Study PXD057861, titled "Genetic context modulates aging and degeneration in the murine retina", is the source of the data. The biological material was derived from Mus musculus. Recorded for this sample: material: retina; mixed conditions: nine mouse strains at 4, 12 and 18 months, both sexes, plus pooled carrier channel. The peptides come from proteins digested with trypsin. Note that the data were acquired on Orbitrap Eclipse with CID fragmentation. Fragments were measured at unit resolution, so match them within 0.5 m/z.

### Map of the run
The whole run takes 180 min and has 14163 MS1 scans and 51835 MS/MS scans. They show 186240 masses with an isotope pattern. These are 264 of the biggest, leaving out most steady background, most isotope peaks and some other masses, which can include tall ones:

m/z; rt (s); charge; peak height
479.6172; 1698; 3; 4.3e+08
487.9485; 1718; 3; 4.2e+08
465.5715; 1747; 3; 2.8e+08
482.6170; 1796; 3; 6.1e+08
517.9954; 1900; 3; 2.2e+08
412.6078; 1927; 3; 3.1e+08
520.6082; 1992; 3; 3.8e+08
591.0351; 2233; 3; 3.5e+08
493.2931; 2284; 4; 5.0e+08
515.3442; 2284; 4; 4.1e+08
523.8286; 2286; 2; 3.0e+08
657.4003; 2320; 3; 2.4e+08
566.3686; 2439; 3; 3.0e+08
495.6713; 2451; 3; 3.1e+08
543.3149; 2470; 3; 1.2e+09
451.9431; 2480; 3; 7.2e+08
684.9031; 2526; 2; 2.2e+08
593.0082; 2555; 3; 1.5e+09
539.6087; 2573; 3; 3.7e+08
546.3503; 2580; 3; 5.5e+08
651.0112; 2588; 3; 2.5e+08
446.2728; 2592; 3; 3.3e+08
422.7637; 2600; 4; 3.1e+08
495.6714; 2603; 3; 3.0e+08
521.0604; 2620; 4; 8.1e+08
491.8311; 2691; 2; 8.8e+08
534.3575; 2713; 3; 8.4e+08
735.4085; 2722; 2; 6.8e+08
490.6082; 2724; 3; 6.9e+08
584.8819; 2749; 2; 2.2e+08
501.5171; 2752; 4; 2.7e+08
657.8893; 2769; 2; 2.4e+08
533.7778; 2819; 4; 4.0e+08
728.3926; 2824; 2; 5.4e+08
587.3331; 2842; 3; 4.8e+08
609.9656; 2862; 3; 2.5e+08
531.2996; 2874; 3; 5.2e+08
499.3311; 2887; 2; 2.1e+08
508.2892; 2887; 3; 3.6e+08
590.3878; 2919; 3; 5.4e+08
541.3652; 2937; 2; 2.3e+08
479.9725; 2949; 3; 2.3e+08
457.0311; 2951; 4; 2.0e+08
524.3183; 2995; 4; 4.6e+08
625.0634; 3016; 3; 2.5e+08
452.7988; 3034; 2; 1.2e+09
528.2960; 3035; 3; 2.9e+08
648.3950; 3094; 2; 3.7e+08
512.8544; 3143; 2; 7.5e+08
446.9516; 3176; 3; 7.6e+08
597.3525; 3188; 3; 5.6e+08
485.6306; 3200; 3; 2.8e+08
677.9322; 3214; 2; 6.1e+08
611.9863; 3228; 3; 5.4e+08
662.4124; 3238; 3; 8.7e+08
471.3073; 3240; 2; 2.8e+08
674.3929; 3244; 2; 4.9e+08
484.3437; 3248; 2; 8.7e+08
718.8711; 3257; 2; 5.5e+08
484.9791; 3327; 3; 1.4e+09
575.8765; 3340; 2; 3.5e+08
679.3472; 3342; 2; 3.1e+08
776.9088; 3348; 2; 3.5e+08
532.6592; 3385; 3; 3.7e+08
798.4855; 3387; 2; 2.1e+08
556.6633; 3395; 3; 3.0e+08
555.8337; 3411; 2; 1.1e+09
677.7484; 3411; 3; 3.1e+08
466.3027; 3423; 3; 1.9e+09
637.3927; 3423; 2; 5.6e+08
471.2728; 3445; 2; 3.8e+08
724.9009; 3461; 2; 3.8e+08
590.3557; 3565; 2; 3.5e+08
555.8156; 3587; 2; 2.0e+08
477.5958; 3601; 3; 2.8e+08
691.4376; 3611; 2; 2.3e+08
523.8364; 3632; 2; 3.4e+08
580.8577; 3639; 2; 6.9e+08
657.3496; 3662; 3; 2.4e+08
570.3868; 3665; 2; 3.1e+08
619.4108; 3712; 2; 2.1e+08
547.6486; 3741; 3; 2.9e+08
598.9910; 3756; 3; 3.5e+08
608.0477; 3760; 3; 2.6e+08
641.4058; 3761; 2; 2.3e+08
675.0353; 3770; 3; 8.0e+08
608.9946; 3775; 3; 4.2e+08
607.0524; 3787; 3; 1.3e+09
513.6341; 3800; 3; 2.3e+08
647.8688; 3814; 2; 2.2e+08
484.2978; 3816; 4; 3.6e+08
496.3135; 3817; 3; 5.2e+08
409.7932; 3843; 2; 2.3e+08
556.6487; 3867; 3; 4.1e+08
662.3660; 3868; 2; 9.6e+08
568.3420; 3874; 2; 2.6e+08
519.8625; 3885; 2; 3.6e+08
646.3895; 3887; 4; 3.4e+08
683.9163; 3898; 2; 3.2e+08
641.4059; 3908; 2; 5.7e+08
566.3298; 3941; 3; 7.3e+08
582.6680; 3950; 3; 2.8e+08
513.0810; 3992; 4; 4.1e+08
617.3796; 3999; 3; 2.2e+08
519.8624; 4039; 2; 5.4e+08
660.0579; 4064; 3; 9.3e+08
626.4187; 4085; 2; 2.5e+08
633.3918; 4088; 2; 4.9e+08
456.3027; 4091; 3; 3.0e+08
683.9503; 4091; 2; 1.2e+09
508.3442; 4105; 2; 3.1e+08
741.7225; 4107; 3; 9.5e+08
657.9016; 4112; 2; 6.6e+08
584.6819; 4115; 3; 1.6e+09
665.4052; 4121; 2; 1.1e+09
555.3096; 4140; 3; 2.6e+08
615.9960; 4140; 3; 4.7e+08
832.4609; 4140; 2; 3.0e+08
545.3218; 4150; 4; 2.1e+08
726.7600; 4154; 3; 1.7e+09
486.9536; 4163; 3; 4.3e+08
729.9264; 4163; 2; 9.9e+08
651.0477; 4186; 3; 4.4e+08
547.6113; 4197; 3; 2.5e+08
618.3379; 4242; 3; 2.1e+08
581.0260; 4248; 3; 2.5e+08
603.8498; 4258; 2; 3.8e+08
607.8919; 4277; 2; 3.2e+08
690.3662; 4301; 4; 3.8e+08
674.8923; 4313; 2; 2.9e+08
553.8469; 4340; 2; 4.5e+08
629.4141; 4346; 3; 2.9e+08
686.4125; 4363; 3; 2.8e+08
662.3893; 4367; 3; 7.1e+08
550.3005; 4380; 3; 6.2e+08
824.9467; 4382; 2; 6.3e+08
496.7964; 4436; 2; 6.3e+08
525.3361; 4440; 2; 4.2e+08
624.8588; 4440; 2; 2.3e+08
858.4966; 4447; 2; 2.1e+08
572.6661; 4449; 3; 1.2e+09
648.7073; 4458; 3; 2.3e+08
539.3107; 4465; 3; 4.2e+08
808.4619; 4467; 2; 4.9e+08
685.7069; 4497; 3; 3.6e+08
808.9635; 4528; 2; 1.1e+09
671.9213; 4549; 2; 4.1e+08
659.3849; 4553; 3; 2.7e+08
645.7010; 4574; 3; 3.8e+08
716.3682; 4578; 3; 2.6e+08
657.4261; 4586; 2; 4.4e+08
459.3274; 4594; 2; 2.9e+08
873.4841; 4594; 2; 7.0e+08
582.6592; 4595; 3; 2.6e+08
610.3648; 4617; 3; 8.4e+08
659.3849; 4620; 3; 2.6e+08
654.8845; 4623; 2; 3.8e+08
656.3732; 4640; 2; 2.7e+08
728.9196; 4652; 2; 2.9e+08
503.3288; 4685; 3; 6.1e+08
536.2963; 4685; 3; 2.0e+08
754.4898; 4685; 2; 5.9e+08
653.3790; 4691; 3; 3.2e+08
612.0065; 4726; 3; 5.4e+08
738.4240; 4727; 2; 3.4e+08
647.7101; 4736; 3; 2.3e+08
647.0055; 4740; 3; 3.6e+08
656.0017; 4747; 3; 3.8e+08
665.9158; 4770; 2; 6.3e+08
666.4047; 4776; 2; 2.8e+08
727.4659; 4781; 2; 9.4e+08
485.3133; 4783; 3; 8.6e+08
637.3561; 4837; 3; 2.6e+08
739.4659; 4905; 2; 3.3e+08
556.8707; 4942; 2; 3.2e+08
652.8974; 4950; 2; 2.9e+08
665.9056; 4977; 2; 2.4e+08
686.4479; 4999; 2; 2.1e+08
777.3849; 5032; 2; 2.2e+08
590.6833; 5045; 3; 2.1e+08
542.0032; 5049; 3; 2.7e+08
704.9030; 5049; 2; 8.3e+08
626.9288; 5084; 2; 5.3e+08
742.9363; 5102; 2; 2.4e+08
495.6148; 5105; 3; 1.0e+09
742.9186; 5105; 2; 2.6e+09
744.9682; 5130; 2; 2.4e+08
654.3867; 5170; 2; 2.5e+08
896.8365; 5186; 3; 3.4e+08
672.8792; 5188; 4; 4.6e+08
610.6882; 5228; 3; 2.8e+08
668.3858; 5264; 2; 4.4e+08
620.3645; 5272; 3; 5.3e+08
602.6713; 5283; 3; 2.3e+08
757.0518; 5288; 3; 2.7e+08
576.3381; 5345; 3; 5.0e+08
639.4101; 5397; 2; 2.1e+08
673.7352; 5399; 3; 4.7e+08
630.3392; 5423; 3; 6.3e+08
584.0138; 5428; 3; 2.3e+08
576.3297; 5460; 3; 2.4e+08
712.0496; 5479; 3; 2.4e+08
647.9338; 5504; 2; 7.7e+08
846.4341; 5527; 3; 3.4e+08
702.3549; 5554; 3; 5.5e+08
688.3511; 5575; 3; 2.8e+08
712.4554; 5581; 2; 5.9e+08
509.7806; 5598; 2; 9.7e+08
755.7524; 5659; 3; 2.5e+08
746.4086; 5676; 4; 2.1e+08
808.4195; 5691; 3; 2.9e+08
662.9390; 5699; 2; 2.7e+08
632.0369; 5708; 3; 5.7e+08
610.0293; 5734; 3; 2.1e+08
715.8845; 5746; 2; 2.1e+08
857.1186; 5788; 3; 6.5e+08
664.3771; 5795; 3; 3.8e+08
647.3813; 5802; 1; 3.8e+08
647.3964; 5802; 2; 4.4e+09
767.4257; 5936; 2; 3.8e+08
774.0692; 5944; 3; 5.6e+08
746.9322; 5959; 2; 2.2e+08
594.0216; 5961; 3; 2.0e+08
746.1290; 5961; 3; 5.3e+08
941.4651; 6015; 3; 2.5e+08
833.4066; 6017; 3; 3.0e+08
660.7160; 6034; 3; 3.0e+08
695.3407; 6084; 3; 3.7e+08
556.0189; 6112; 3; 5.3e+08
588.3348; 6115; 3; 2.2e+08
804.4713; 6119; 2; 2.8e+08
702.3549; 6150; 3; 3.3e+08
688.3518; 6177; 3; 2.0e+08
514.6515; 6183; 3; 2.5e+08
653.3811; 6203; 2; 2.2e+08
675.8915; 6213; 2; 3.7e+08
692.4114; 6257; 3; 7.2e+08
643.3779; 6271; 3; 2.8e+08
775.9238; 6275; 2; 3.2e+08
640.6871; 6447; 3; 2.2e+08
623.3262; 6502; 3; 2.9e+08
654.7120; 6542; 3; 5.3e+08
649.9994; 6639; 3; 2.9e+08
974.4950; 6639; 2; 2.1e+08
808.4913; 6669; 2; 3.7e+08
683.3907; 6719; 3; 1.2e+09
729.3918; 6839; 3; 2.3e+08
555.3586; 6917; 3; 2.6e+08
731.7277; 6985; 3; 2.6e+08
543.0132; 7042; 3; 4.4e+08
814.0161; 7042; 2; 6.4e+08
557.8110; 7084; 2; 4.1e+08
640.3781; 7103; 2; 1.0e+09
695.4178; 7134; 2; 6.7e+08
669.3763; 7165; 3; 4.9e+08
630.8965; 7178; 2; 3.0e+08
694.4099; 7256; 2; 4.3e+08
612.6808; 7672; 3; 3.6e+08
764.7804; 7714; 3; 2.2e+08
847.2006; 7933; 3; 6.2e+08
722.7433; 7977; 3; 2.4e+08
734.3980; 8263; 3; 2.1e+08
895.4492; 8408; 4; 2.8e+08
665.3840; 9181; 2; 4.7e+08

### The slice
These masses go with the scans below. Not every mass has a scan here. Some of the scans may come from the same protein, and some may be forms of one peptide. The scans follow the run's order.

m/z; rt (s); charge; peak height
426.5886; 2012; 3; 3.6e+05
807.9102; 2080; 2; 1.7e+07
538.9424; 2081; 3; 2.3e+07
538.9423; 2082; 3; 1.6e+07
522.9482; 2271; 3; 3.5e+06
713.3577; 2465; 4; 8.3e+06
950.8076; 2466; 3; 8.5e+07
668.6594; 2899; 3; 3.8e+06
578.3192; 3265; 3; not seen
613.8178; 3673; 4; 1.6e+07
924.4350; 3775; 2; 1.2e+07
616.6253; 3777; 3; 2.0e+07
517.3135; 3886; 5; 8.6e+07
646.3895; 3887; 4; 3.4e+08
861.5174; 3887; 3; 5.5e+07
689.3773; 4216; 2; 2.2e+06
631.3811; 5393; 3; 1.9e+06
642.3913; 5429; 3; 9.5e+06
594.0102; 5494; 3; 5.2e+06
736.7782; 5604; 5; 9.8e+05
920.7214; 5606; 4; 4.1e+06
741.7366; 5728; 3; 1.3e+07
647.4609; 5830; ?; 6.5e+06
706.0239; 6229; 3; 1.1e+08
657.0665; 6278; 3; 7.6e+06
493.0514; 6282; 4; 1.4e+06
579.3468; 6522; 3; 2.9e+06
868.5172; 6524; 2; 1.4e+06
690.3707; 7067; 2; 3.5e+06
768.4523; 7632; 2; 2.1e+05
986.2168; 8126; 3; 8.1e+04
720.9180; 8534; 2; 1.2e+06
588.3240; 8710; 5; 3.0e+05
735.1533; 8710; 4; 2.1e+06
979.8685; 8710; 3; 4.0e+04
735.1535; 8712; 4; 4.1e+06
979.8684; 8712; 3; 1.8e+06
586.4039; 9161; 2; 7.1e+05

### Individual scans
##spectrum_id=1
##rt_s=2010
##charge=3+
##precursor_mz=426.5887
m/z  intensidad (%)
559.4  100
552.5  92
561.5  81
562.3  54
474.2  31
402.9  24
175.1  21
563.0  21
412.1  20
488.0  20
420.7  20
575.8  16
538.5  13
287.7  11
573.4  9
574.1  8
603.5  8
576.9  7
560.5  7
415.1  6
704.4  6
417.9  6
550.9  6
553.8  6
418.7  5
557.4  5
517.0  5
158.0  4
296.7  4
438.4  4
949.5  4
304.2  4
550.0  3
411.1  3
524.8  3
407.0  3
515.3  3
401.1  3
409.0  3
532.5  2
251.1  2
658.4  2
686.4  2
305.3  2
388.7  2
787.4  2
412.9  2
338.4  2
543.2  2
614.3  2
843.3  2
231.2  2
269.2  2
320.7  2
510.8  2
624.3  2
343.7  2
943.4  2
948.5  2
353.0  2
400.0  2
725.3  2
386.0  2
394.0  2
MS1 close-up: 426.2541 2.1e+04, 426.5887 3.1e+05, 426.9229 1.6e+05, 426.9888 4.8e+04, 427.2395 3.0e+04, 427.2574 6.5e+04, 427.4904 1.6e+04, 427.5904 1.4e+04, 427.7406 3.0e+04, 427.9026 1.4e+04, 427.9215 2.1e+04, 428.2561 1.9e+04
Proposed sequence: [TMTpro]-LRTEAVER, high
Source protein: UBX domain-containing protein 6 (Ubxn6, Q99PL6)
Ion assignments: y1-NH3 at 158.0, y1 at 175.1, b2(2+) or y7(3+) at 287.7, y2 at 304.2, b4(2+) at 402.9, precursor-H2O(3+) at 420.7, b5(2+) at 438.4, y4 at 474.2, b6(2+) at 488.0, b7(2+) at 552.5, b2-NH3 at 557.4, y5 at 603.5, b3-NH3 at 658.4, y6 at 704.4

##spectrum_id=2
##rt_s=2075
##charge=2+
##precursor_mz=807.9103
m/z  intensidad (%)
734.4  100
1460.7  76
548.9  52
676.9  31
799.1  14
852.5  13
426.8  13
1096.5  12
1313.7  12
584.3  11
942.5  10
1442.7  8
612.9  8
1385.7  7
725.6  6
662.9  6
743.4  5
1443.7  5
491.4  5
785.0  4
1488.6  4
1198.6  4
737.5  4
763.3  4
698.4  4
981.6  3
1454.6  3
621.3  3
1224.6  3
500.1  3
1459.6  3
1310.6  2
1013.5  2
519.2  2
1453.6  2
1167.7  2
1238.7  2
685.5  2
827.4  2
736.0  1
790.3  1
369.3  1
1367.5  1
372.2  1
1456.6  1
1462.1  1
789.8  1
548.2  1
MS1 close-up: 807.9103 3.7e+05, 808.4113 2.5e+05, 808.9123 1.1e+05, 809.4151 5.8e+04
Proposed sequence: [TMTpro]-K[TMTpro]DEDAGQDE, high
Source protein: S-arrestin (Sag, P20443)
Ion assignments: y5 at 519.2, b4(2+) at 548.9, b5(2+) at 584.3, b6(2+) at 612.9, b7(2+) at 676.9, b8(2+) at 734.4, b1 at 737.5, y7 at 763.3, precursor-H2O(2+) at 799.1, b2 at 852.5, b3 at 981.6, b4 at 1096.5, b5 at 1167.7, b6 at 1224.6

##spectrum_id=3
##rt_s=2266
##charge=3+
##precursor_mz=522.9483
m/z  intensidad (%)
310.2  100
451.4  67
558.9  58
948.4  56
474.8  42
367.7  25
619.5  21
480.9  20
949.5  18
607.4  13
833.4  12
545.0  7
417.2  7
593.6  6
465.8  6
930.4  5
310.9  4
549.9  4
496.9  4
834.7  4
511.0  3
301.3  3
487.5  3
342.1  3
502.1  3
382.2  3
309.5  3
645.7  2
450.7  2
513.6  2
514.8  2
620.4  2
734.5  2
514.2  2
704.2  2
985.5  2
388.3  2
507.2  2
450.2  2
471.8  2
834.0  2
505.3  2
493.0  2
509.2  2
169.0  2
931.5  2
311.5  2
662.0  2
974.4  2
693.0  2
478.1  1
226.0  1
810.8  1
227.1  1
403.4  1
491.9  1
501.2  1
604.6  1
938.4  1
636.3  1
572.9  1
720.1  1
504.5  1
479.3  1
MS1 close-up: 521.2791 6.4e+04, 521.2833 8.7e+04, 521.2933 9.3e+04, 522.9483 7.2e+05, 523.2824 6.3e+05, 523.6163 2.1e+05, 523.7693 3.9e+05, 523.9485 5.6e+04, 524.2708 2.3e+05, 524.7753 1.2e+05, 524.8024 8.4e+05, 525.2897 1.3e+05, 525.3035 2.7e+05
Proposed sequence: LMHPQPEDPAK[TMTpro], high
Source protein: S-arrestin (Sag, P20443)
Ion assignments: y3(2+) at 310.2, y4(2+) at 367.7, b3 at 382.2, b7(2+) at 417.2, y1 at 451.4, b8-H2O(2+) at 465.8, b8(2+) at 474.8, y6(2+) at 480.9, y7(2+) at 545.0, b10-H2O(2+) at 549.9, b10(2+) at 558.9, y8(2+) at 593.6, b5 at 607.4, y3 at 619.5, y3 isotope at 620.4, y4 at 734.5, b7 at 833.4, b8 at 948.4, b8 isotope at 949.5

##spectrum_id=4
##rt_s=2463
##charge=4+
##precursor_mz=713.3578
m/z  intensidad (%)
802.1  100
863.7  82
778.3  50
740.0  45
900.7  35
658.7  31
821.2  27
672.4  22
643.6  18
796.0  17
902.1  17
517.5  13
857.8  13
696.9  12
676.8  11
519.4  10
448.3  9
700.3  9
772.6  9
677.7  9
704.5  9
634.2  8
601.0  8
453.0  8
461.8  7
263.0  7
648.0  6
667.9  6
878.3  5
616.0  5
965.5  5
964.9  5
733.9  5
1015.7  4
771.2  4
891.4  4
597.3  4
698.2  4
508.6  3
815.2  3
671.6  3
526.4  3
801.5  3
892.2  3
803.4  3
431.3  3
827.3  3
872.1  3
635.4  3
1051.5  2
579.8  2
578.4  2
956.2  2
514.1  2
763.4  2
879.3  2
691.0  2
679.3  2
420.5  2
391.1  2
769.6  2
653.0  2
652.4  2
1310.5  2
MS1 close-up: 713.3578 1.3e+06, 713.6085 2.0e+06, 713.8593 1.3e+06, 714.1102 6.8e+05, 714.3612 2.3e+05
Proposed sequence: [TMTpro]-DTGENTEGK[TMTpro]K[TMTpro]DEDAGQDE, high
Source protein: S-arrestin (Sag, P20443)
Ion assignments: y2 at 263.0, y4-NH3 at 431.3, y4 at 448.3, y5 at 519.4, b3 at 578.4, y6 at 634.2, y6 isotope at 635.4, b10(3+) at 658.7, b11(3+) at 696.9, b12(3+) at 740.0, y7 at 763.4, b9(2+) at 771.2, b13(3+) at 778.3, b14(3+) at 802.1, b5-H2O at 803.4, b15(3+) or b5 at 821.2, b16(3+) at 863.7, y10(2+) at 872.1, y8 at 878.3, y8 isotope at 879.3, y11(2+) at 900.7, b17(3+) at 902.1, y13(2+) at 1015.7, b7 at 1051.5

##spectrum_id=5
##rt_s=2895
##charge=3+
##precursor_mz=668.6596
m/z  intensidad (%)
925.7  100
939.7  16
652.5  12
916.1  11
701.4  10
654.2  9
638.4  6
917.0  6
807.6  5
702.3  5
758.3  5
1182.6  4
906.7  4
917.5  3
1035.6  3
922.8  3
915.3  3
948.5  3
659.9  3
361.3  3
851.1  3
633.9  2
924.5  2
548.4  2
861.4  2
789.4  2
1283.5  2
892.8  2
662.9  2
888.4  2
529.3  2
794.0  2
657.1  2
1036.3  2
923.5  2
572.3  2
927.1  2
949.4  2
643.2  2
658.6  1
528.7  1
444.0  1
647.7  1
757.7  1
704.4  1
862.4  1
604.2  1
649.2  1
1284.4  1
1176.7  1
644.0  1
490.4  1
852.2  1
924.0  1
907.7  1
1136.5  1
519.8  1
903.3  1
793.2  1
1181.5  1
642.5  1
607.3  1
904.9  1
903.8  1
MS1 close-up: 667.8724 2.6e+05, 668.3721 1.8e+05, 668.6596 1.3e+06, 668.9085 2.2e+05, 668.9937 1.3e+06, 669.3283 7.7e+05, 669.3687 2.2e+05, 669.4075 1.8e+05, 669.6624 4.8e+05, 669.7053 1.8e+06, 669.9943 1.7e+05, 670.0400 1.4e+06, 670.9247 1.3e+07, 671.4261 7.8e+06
Proposed sequence: [TMTpro]-RMEFTSSC[Carbamidomethyl]PNVSER, high
Source protein: Beta-A3/A1 crystallin protein (Cryba1, Q9QXC6)
Ion assignments: b3(2+) at 361.3, b8(2+) at 652.5, y6 at 701.4, y6 isotope at 702.3, b10(2+) at 758.3, b11(2+) at 807.6, b12(2+) at 851.1, y7 at 861.4, y7 isotope at 862.4, b13-H2O(2+) at 906.7, y8 at 948.5, y8 isotope at 949.4, y9 at 1035.6

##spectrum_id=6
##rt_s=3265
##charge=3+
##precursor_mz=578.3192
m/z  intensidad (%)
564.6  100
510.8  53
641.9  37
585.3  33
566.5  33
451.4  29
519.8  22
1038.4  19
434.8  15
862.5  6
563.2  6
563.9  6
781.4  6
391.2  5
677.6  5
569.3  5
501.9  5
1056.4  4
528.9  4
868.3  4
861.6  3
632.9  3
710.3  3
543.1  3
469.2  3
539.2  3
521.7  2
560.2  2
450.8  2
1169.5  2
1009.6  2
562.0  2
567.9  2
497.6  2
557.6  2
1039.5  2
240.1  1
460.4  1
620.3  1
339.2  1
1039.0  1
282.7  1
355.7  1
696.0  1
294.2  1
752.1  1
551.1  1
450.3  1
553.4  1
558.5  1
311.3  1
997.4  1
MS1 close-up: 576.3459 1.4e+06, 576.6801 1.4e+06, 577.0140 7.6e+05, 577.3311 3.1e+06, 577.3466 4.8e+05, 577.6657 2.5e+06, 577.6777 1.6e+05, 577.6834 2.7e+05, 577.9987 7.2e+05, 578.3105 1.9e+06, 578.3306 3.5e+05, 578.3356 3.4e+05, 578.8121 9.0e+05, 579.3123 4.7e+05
Proposed sequence: HEDTNLASSTIIK[TMTpro], high
Source protein: S-arrestin (Sag, P20443)
Ion assignments: b7(2+) at 391.2, b8(2+) at 434.8, y1 at 451.4, b9-H2O(2+) at 469.2, b10-H2O(2+) at 519.8, b10(2+) at 528.9, y2 at 564.6, b11(2+) at 585.3, b12-H2O(2+) at 632.9, b12(2+) at 641.9, y3 at 677.6, b6 at 710.3, b7 at 781.4, b8 at 868.3, b10-H2O at 1038.4, b10 at 1056.4, b11 at 1169.5

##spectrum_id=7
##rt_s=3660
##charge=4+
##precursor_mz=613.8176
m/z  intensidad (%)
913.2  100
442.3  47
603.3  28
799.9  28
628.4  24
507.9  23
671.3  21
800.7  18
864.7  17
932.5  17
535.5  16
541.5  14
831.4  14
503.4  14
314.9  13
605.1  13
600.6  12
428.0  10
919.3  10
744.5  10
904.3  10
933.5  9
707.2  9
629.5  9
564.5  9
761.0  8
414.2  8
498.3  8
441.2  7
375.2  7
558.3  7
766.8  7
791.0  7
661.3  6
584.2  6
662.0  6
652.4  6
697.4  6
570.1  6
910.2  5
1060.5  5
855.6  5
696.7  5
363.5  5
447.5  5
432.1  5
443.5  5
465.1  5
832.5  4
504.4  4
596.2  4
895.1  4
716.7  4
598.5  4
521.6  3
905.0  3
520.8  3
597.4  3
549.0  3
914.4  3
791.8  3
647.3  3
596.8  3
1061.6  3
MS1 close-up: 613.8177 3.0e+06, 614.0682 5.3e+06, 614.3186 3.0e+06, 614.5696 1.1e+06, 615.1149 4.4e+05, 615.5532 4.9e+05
Proposed sequence: [TMTpro]-HWPEWGSHAQTSQIQSIR, high
Source protein: Beta-A3/A1 crystallin protein (Cryba1, Q9QXC6)
Ion assignments: b2(2+) at 314.9, b4(2+) at 428.0, b1 at 442.3, b1 isotope at 443.5, y4 at 503.4, y4 isotope at 504.4, b10(3+) at 507.9, b11(3+) at 541.5, b2 at 628.4, b2 isotope at 629.5, b8(2+) at 661.3, y17(3+) at 671.3, y13(2+) at 707.2, y6 at 744.5, b10(2+) at 761.0, y14(2+) at 799.9, y7 at 831.4, y7 isotope at 832.5, y15(2+) at 864.7, y16(2+) at 913.2, b13(2+) at 919.3, y8 at 932.5, y8 isotope at 933.5

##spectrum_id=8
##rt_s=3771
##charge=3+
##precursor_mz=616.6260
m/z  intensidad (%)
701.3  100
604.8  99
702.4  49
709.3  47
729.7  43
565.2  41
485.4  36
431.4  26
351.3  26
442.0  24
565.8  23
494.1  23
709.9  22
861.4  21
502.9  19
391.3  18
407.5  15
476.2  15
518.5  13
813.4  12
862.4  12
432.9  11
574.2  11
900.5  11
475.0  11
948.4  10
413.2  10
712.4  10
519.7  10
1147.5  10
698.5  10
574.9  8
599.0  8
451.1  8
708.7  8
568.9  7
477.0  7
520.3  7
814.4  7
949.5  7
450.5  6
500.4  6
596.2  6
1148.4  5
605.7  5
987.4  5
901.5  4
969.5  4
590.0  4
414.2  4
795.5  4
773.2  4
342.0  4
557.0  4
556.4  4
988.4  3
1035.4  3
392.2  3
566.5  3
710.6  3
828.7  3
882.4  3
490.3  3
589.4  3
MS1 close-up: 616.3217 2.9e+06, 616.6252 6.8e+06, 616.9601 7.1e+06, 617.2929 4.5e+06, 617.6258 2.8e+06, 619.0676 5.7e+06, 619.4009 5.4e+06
Compared with scan 5, the neutral mass is about 156.10 Da lighter. The peaks in common include scan 5's y6, y7, y8 and y9. Shifted by that mass, divided by the ion's charge: scan 5's b8(2+) to 574.2 (b7(2+) here), b11(2+) to 729.7 (b10(2+) here).
Proposed sequence: [TMTpro]-MEFTSSC[Carbamidomethyl]PNVSER, high
Source protein: Beta-A3/A1 crystallin protein (Cryba1, Q9QXC6)
Ion assignments: y6(2+) at 351.3, y3 at 391.3, y3 isotope at 392.2, b4(2+) at 407.5, y7(2+) at 431.4, y8(2+) at 475.0, b6-H2O(2+) at 485.4, y4 at 490.3, b6(2+) at 494.1, y9(2+) at 518.5, b7-H2O(2+) or b2 at 565.2, y10(2+) at 568.9, b7(2+) at 574.2, y6 at 701.3, y6 isotope at 702.4, b3 at 712.4, b10(2+) at 729.7, b4-H2O at 795.5, b4 at 813.4, b4 isotope at 814.4, y7 at 861.4, y7 isotope at 862.4, b5 at 900.5, b5 isotope at 901.5, y8 at 948.4, y8 isotope at 949.5, b6-H2O at 969.5, b6 at 987.4, b6 isotope at 988.4, y9 at 1035.4, b7 at 1147.5, b7 isotope at 1148.4

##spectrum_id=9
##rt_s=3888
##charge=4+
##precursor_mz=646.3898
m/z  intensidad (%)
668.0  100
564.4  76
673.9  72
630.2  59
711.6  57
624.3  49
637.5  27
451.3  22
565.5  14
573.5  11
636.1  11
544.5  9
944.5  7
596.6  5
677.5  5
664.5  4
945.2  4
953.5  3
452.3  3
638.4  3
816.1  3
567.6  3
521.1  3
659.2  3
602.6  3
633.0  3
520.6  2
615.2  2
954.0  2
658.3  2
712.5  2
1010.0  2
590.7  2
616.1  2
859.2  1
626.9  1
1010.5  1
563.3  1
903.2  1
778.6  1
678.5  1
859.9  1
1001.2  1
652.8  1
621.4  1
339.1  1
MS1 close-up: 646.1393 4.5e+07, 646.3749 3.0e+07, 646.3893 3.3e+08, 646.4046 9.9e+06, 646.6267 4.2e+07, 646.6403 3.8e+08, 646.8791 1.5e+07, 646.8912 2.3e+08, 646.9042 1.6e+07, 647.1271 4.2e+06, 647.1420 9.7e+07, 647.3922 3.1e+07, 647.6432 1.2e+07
Against scan 6, this peptide measures about 849.59 Da heavier. Recurring here: that scan's y1, y2 and y3. Shifted by that mass, divided by the ion's charge: that scan's b7(2+) to 816.1 (b9(2+) here), b10(2+) to 953.5 (b12(2+) here).
Proposed sequence: [TMTpro]-IK[TMTpro]HEDTNLASSTIIK[TMTpro], high
Source protein: S-arrestin (Sag, P20443)
Ion assignments: y1 at 451.3, y1 isotope at 452.3, b9(3+) at 544.5, y2 at 564.4, y2 isotope at 565.5, b10(3+) at 573.5, b12(3+) at 636.1, b13(3+) at 673.9, y3 at 677.5, y3 isotope at 678.5, b14(3+) at 711.6, b9(2+) at 816.1, b12-H2O(2+) at 944.5, b12(2+) at 953.5

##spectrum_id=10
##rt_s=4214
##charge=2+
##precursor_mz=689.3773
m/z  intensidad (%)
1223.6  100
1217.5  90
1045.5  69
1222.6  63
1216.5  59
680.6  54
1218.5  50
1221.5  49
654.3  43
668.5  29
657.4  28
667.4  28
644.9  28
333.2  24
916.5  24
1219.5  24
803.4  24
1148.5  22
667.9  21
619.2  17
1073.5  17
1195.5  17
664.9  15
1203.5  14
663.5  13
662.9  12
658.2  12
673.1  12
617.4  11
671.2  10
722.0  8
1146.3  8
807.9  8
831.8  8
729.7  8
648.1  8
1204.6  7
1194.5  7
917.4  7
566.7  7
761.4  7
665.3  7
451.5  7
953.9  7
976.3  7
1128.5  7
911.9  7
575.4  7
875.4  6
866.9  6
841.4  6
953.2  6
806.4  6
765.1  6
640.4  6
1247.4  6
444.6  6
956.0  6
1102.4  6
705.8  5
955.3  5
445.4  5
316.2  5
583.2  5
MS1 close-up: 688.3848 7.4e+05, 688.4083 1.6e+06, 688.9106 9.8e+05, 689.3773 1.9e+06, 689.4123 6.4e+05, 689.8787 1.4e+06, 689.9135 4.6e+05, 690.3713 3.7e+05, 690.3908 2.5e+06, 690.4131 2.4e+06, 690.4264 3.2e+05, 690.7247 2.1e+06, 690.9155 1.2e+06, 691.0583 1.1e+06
Proposed sequence: [TMTpro]-PTNWIEGTR, high
Source protein: Nectin-1 (Nectin1, Q9JKF6)
Ion assignments: y3-NH3 at 316.2, y3 at 333.2, y5 at 575.4, b3 at 617.4, precursor-H2O(2+) at 680.6, y6 at 761.4, b4 at 803.4, y7 at 875.4, b5 at 916.5, b5 isotope at 917.4, y8 at 976.3, b6 at 1045.5

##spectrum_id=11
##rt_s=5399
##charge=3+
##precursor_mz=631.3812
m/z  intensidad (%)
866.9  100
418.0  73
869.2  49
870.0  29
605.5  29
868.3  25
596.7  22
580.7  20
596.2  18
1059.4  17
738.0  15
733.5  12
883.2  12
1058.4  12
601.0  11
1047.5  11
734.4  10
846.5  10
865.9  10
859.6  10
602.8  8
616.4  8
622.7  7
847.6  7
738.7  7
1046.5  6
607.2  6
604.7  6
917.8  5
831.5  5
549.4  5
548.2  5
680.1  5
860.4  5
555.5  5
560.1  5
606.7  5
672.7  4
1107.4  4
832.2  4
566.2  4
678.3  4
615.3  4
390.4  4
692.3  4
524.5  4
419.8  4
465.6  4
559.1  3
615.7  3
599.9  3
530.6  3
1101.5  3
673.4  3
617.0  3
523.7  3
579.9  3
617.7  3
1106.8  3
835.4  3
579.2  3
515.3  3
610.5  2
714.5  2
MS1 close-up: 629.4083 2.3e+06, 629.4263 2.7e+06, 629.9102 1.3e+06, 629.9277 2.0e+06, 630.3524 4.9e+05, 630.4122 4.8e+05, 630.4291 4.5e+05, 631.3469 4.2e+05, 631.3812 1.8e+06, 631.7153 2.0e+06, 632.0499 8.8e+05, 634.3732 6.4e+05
Proposed sequence: [TMTpro]-IWEIPDGGLK[TMTpro]R, high
Source protein: Coronin-2B (Coro2b, Q8BH44)
Ion assignments: y5(2+) at 418.0, y7(2+) at 523.7, y8(2+) at 580.7, b3 at 733.5, y10(2+) at 738.0, b4 at 846.5, b4 isotope at 847.6, b10(2+) at 859.6, y7 at 1046.5, b6 at 1058.4

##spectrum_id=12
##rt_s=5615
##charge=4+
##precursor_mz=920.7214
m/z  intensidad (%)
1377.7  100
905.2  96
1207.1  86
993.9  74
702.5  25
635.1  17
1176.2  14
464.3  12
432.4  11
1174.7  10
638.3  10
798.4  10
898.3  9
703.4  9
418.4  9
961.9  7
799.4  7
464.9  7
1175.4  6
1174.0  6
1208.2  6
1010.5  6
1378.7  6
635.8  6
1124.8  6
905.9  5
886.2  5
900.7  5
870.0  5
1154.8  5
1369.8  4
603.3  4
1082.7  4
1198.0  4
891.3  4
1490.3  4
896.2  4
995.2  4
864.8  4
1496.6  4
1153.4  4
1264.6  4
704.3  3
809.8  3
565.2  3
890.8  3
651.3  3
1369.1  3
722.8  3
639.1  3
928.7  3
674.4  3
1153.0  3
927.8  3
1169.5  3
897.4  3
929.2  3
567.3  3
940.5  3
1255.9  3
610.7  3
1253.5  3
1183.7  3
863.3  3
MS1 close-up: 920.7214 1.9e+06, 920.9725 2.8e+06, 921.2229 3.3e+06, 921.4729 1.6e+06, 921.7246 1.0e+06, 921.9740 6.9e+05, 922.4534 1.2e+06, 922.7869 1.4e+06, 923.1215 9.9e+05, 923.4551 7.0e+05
Proposed sequence: [TMTpro]-LM[Oxidation]HPQPEDPAK[TMTpro]ESVQDENLVFEEFAR, high
Source protein: S-arrestin (Sag, P20443)
Ion assignments: b1 at 418.4, b5(2+) at 464.3, b8(2+) at 635.1, y5 at 651.3, a3 at 674.4, b3 at 702.5, b3 isotope at 703.4, y6 at 798.4, y23(3+) at 993.9, y8 at 1010.5, y9 at 1124.8, y10 at 1253.5, y12 at 1496.6

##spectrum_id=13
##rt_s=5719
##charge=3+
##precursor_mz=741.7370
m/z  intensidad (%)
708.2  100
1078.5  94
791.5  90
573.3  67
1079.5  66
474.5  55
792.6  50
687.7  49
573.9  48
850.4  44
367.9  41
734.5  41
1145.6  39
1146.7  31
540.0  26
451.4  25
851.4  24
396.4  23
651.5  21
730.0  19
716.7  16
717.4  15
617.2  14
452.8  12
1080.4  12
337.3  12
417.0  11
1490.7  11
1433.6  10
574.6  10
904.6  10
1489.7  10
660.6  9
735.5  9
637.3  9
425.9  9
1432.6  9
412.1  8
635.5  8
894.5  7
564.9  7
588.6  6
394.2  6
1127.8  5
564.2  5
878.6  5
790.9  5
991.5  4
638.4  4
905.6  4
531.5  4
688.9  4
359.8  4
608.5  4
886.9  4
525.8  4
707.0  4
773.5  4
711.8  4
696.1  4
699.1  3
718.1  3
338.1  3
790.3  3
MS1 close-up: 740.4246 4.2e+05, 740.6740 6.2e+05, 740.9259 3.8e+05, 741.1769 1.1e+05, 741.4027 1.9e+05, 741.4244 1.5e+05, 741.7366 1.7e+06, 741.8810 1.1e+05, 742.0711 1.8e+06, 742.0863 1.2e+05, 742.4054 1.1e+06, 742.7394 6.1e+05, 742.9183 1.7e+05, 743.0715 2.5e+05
Proposed sequence: [TMTpro]-MAQTNPMPGSLGPWK[TMTpro], high
Source protein: Beta-A3/A1 crystallin protein (Cryba1, Q9QXC6)
Ion assignments: y3(2+) at 367.9, y4(2+) at 396.4, b5(2+) at 425.9, y1 at 451.4, y5(2+) at 452.8, b6(2+) at 474.5, b7(2+) at 540.0, y8(2+) at 573.3, b9(2+) at 617.2, b3 at 635.5, y2 at 637.3, y2 isotope at 638.4, b10-H2O(2+) at 651.5, b10(2+) at 660.6, y10(2+) at 687.7, b11-H2O(2+) at 708.2, b11(2+) at 716.7, y3 at 734.5, y3 isotope at 735.5, y4-H2O at 773.5, y4 at 791.5, y4 isotope at 792.6, b5 at 850.4, b5 isotope at 851.4, b14(2+) at 886.9, y14(2+) at 894.5, y5 at 904.6, y5 isotope at 905.6, y6 at 991.5, b7 at 1078.5, b7 isotope at 1079.5, y8-H2O at 1127.8, y8 at 1145.6, y8 isotope at 1146.7, b11 at 1432.6, b12 at 1489.7, b12 isotope at 1490.7

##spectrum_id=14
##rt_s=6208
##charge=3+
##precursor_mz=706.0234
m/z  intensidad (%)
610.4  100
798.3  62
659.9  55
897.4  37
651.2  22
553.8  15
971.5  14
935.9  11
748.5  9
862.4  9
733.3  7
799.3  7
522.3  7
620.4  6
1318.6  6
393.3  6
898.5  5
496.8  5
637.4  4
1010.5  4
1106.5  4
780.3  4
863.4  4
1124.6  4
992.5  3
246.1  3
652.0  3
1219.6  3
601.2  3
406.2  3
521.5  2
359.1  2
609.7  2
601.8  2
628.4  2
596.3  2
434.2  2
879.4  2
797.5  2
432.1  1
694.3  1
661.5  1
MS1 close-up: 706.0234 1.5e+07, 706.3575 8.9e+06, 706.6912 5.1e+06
Against scan 12, the neutral mass is about 1563.81 Da lighter. Shared peaks include that scan's y5, y8 and y9.
Proposed sequence: [TMTpro]-ESVQDENLVFEEFAR, high
Source protein: S-arrestin (Sag, P20443)
Ion assignments: y2 at 246.1, y3 at 393.3, a1 at 406.2, b1 at 434.2, b2 at 521.5, y4 at 522.3, b7(2+) or y9-H2O(2+) at 553.8, b8-H2O(2+) at 601.2, b8(2+) at 610.4, b3 at 620.4, y5 at 651.2, y5 isotope at 652.0, b9(2+) at 659.9, b10(2+) at 733.3, b4 at 748.5, y6-H2O at 780.3, y6 or y13(2+) at 798.3, b12(2+) at 862.4, y7 at 897.4, y7 isotope at 898.5, b13(2+) at 935.9, b14(2+) at 971.5, b6 at 992.5, y8 at 1010.5, b7 at 1106.5, y9 at 1124.6, b8 at 1219.6, b9 at 1318.6

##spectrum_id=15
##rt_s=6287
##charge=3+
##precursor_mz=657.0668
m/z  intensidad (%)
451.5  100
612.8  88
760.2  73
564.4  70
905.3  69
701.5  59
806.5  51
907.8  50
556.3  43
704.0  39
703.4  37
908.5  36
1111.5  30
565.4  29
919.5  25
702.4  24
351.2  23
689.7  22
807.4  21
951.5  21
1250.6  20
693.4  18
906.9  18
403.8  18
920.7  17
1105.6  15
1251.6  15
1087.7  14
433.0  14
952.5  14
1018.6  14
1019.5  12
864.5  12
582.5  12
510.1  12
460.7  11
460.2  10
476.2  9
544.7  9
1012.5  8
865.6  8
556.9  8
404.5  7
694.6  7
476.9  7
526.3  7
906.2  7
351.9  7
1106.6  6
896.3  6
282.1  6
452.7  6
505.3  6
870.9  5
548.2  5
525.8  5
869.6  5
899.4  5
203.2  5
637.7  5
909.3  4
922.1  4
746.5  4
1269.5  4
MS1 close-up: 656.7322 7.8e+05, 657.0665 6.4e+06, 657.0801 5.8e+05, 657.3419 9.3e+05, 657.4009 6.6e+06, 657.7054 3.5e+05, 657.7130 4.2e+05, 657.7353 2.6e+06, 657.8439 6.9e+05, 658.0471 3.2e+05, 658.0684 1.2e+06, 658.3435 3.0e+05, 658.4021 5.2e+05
Proposed sequence: [TMTpro]-TVMGILVSYHIK[TMTpro], high
Source protein: S-arrestin (Sag, P20443)
Ion assignments: y6(3+) or y3(2+) at 351.2, b5(2+) at 403.8, y4(2+) at 433.0, b6-H2O(2+) or y1 at 451.5, b6(2+) at 460.7, y5(2+) at 476.2, b2 at 505.3, b7(2+) at 510.1, y6(2+) at 525.8, y2 at 564.4, y2 isotope at 565.4, y7(2+) at 582.5, b4 at 693.4, y3 at 701.5, y3 isotope at 702.4, b10(2+) at 703.4, b11(2+) at 760.2, b5 at 806.5, b5 isotope at 807.4, y4 at 864.5, y4 isotope at 865.6, b6 at 919.5, b6 isotope at 920.7, y5 at 951.5, y5 isotope at 952.5, b7 at 1018.6, b8-H2O at 1087.7, b8 at 1105.6, b8 isotope at 1106.6, b9-H2O at 1250.6, b9-H2O isotope at 1251.6

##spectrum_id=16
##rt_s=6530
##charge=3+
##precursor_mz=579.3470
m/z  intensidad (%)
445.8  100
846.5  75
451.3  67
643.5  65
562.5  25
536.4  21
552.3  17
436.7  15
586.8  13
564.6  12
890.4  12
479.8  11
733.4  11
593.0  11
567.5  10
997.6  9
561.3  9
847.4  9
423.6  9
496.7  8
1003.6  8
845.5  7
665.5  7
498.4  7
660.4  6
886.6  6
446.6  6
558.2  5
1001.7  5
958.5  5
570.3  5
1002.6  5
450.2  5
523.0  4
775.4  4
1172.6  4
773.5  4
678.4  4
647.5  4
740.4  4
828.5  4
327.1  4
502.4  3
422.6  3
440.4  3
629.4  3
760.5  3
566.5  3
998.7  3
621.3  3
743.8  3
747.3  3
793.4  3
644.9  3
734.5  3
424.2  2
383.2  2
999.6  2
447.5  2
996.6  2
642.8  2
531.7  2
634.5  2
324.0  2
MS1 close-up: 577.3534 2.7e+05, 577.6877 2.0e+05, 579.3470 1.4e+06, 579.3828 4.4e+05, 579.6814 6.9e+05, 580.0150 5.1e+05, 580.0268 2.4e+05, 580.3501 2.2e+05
Against scan 11, this peptide measures about 156.10 Da lighter. The peaks in common include that scan's b3 and b4. Shifted by that mass, divided by the ion's charge: that scan's y7 to 890.4 (y6 here), y7(2+) to 445.8 (y6(2+) here), y8(2+) to 502.4 (y7(2+) here).
Proposed sequence: [TMTpro]-IWEIPDGGLK[TMTpro], high
Source protein: Coronin-2B (Coro2b, Q8BH44)
Ion assignments: y6-H2O(2+) at 436.7, y6(2+) at 445.8, y1 at 451.3, y7(2+) at 502.4, y2 at 564.6, b8(2+) at 586.8, y3 at 621.3, b9(2+) at 643.5, y4 at 678.4, b3 at 733.4, b3 isotope at 734.5, y5-H2O at 775.4, y5 at 793.4, b4-H2O at 828.5, b4 at 846.5, b4 isotope at 847.4, y6 at 890.4, y7 at 1003.6, b8 at 1172.6

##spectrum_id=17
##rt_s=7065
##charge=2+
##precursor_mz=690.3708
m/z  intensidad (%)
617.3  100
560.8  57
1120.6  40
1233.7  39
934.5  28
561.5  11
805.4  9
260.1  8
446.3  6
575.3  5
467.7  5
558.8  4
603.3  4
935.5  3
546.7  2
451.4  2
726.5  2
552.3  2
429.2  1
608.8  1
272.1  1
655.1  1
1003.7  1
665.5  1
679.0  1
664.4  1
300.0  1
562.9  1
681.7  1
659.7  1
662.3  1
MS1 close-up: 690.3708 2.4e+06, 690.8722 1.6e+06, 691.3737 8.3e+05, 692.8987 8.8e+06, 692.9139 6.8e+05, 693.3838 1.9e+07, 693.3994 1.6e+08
Proposed sequence: [TMTpro]-C[Carbamidomethyl]LNIEWIQ, high
Source protein: Prolyl endopeptidase (Prep, Q9QUR6)
Ion assignments: y2 at 260.1, y3 at 446.3, y4 at 575.3, a3 at 664.4, b4 at 805.4, b5 at 934.5, b5 isotope at 935.5, b6 at 1120.6, b7 at 1233.7

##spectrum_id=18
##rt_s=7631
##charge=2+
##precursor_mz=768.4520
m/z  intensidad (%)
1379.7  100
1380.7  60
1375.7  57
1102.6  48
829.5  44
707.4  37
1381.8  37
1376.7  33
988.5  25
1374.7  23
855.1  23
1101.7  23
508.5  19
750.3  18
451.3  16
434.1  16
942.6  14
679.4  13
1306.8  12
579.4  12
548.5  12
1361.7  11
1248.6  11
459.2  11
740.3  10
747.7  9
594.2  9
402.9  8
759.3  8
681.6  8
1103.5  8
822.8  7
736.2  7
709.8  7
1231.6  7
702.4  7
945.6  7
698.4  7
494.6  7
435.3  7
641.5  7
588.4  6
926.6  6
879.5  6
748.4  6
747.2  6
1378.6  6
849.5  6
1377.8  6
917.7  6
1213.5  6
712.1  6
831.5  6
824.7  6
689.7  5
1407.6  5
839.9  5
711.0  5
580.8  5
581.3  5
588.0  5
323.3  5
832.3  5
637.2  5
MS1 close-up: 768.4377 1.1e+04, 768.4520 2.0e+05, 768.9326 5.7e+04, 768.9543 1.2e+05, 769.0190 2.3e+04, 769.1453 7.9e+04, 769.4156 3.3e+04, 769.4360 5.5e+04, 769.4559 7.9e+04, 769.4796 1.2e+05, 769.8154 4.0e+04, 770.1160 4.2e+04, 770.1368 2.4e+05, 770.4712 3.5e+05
Proposed sequence: [TMTpro]-EC[Carbamidomethyl]LPLAIFLR, high
Source protein: a variant or close relative of Small ribosomal subunit protein eS4 (Rps4x, P62702)
Ion assignments: b1 at 434.1, y4 at 548.5, b2 at 594.2, a3 at 679.4, b3 at 707.4, precursor-H2O(2+) at 759.3, y7 at 829.5, y8 at 942.6, b6 at 988.5, b7 at 1101.7, y9 at 1102.6, y9 isotope at 1103.5, b8 at 1248.6, b9 at 1361.7

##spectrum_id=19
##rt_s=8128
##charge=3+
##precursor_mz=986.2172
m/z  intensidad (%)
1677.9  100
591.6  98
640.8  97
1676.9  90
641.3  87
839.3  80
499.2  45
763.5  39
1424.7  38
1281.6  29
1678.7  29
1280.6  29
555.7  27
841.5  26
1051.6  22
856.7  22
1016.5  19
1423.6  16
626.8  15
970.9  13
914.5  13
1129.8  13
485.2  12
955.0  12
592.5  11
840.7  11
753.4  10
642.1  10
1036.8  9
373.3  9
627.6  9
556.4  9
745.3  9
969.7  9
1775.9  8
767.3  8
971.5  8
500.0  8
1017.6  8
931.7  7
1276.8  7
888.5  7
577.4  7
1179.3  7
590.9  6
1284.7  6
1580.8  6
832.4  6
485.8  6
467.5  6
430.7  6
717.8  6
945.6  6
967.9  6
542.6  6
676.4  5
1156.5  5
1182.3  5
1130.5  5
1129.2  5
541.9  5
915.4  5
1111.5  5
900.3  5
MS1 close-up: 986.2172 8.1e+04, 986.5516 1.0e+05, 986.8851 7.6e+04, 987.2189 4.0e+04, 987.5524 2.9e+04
Proposed sequence: [TMTpro]-EEISPHLAVPGVFFIC[Carbamidomethyl]PLTGVTLR, high
Source protein: UBX domain-containing protein 6 (Ubxn6, Q99PL6)
Ion assignments: b6(2+) at 499.2, b7(2+) at 555.7, b8(2+) at 591.6, b9(2+) at 640.8, b3 at 676.4, b11(2+) at 717.8, b4-H2O at 745.3, b4 at 763.5, b12(2+) at 767.3, y15(2+) at 839.3, b13(2+) at 840.7, y8 at 856.7, y16(2+) at 888.5, b14(2+) at 914.5, b15(2+) at 970.9, y9 at 1016.5, y9 isotope at 1017.6, y10-H2O at 1111.5, y10 at 1129.8, b18(2+) at 1156.5, y11 at 1276.8, b9 at 1280.6, b9 isotope at 1281.6, b21(2+) at 1284.7, y12 at 1423.6, y15 at 1676.9, y15 isotope at 1677.9, y16 at 1775.9

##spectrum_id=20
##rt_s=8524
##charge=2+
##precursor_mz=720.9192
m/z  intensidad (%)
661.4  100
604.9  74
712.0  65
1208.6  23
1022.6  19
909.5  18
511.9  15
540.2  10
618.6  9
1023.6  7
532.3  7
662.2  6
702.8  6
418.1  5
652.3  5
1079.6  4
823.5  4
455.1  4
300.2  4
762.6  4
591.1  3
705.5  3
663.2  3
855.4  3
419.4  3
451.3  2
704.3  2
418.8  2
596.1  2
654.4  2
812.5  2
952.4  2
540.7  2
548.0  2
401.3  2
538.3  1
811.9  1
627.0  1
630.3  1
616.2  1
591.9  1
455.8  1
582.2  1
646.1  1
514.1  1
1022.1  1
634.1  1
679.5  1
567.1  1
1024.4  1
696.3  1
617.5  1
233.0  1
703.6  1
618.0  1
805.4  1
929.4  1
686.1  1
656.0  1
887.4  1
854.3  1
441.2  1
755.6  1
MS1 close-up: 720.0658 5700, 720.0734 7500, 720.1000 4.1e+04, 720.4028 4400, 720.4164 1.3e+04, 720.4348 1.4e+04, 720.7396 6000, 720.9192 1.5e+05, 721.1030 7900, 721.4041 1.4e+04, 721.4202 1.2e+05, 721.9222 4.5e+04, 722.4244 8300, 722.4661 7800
Proposed sequence: [TMTpro]-LTVSGFLGELT, high
Source protein: S-arrestin (Sag, P20443)
Ion assignments: b1 at 418.1, y4 at 419.4, y5 at 532.3, b3 at 618.6, b4 at 705.5, precursor-H2O(2+) at 712.0, b5 at 762.6, y8 at 823.5, b6 at 909.5, b7 at 1022.6, b8 at 1079.6, b9 at 1208.6

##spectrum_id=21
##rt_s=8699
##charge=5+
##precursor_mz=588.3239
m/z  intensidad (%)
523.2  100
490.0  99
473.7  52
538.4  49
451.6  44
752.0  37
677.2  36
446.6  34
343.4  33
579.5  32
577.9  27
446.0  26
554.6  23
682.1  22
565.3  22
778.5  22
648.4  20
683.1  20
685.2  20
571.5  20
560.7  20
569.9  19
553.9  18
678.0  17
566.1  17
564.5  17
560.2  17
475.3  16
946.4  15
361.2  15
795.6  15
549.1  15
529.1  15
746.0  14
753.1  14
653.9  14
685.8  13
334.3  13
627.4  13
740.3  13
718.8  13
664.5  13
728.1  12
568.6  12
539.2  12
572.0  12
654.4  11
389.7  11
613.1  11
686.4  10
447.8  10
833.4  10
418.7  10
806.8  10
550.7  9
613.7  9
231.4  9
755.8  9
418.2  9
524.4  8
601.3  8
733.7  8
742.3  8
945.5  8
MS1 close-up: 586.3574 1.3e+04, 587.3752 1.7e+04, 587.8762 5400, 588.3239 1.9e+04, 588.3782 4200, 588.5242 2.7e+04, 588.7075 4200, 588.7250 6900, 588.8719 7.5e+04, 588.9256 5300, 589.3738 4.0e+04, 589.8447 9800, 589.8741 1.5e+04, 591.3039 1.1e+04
Proposed sequence: [TMTpro]-LFVGGLSFDTNEQALEQVFSK[TMTpro], high
Source protein: Cold-inducible RNA-binding protein (Cirbp, P60824)
Ion assignments: y3(2+) at 343.4, b1 at 418.2, b7(2+) at 490.0, y2 at 538.4, y2 isotope at 539.2, b2 at 565.3, y7(2+) at 577.9, b3 at 664.5, y10(2+) at 742.3, b5 at 778.5

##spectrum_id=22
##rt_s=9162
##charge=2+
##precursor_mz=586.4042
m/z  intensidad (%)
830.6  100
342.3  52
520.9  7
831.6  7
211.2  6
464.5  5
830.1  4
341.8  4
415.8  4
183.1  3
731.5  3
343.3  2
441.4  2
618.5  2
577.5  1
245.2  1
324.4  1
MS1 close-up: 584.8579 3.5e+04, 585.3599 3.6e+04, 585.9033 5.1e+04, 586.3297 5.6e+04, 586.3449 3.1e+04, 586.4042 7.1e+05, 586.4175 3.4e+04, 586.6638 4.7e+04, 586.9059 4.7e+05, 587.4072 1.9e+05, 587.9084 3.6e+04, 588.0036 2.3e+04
Proposed sequence: [TMTpro]-TLVLVPLL, high
Source protein: S-arrestin (Sag, P20443)
Ion assignments: y2 at 245.2, y3-H2O at 324.4, y3 at 342.3, y4 at 441.4, b3 at 618.5, b4 at 731.5, b5 at 830.6, b5 isotope at 831.6

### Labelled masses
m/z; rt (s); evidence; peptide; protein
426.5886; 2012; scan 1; [TMTpro]-LRTEAVER; Ubxn6
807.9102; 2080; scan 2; [TMTpro]-K[TMTpro]DEDAGQDE; Sag
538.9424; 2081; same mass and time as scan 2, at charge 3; [TMTpro]-K[TMTpro]DEDAGQDE; Sag
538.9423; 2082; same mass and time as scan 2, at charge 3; [TMTpro]-K[TMTpro]DEDAGQDE; Sag
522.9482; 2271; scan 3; LMHPQPEDPAK[TMTpro]; Sag
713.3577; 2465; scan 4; [TMTpro]-DTGENTEGK[TMTpro]K[TMTpro]DEDAGQDE; Sag
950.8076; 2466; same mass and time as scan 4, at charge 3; [TMTpro]-DTGENTEGK[TMTpro]K[TMTpro]DEDAGQDE; Sag
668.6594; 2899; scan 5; [TMTpro]-RMEFTSSC[Carbamidomethyl]PNVSER; Cryba1
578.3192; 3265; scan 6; HEDTNLASSTIIK[TMTpro]; Sag
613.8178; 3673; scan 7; [TMTpro]-HWPEWGSHAQTSQIQSIR; Cryba1
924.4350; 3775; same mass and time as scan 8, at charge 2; [TMTpro]-MEFTSSC[Carbamidomethyl]PNVSER; Cryba1
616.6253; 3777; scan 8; [TMTpro]-MEFTSSC[Carbamidomethyl]PNVSER; Cryba1
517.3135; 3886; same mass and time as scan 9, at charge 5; [TMTpro]-IK[TMTpro]HEDTNLASSTIIK[TMTpro]; Sag
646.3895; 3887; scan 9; [TMTpro]-IK[TMTpro]HEDTNLASSTIIK[TMTpro]; Sag
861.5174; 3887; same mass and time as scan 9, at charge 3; [TMTpro]-IK[TMTpro]HEDTNLASSTIIK[TMTpro]; Sag
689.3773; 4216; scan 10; [TMTpro]-PTNWIEGTR; Nectin1
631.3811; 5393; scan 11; [TMTpro]-IWEIPDGGLK[TMTpro]R; Coro2b
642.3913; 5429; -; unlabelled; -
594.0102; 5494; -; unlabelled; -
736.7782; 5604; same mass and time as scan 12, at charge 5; [TMTpro]-LM[Oxidation]HPQPEDPAK[TMTpro]ESVQDENLVFEEFAR; Sag
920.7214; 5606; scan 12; [TMTpro]-LM[Oxidation]HPQPEDPAK[TMTpro]ESVQDENLVFEEFAR; Sag
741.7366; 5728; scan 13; [TMTpro]-MAQTNPMPGSLGPWK[TMTpro]; Cryba1
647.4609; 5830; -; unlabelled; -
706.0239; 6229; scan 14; [TMTpro]-ESVQDENLVFEEFAR; Sag
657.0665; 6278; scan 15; [TMTpro]-TVMGILVSYHIK[TMTpro]; Sag
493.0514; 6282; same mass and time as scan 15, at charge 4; [TMTpro]-TVMGILVSYHIK[TMTpro]; Sag
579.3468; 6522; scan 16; [TMTpro]-IWEIPDGGLK[TMTpro]; Coro2b
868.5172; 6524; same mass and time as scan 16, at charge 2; [TMTpro]-IWEIPDGGLK[TMTpro]; Coro2b
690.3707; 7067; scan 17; [TMTpro]-C[Carbamidomethyl]LNIEWIQ; Prep
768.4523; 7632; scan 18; [TMTpro]-EC[Carbamidomethyl]LPLAIFLR; a variant or close relative of Rps4x
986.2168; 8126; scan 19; [TMTpro]-EEISPHLAVPGVFFIC[Carbamidomethyl]PLTGVTLR; Ubxn6
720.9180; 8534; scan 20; [TMTpro]-LTVSGFLGELT; Sag
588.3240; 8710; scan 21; [TMTpro]-LFVGGLSFDTNEQALEQVFSK[TMTpro]; Cirbp
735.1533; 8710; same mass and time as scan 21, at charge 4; [TMTpro]-LFVGGLSFDTNEQALEQVFSK[TMTpro]; Cirbp
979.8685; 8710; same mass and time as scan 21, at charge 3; [TMTpro]-LFVGGLSFDTNEQALEQVFSK[TMTpro]; Cirbp
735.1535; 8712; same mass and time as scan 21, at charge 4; [TMTpro]-LFVGGLSFDTNEQALEQVFSK[TMTpro]; Cirbp
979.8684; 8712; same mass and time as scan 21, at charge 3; [TMTpro]-LFVGGLSFDTNEQALEQVFSK[TMTpro]; Cirbp
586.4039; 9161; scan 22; [TMTpro]-TLVLVPLL; Sag

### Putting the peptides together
- Scans 1 and 19: 2 peptides of UBX domain-containing protein 6 (Ubxn6, Q99PL6). These scans cover residues 110-133 and 306-313 of its 442 residues.
- Scans 2, 3, 4, 6, 9, 12, 14, 15, 20 and 22: 10 peptides of S-arrestin (Sag, P20443). These scans cover residues 278-285, 300-314, 320-331, 334-344, 356-381 and 386-403 of its 403 residues.
- Scans 5, 7, 8 and 13: 4 peptides of Beta-A3/A1 crystallin protein (Cryba1, Q9QXC6). These scans cover residues 18-32, 45-58 and 194-211 of its 215 residues.
- Scans 11 and 16: 2 peptides of Coronin-2B (Coro2b, Q8BH44). These scans cover residues 114-124 of its 480 residues.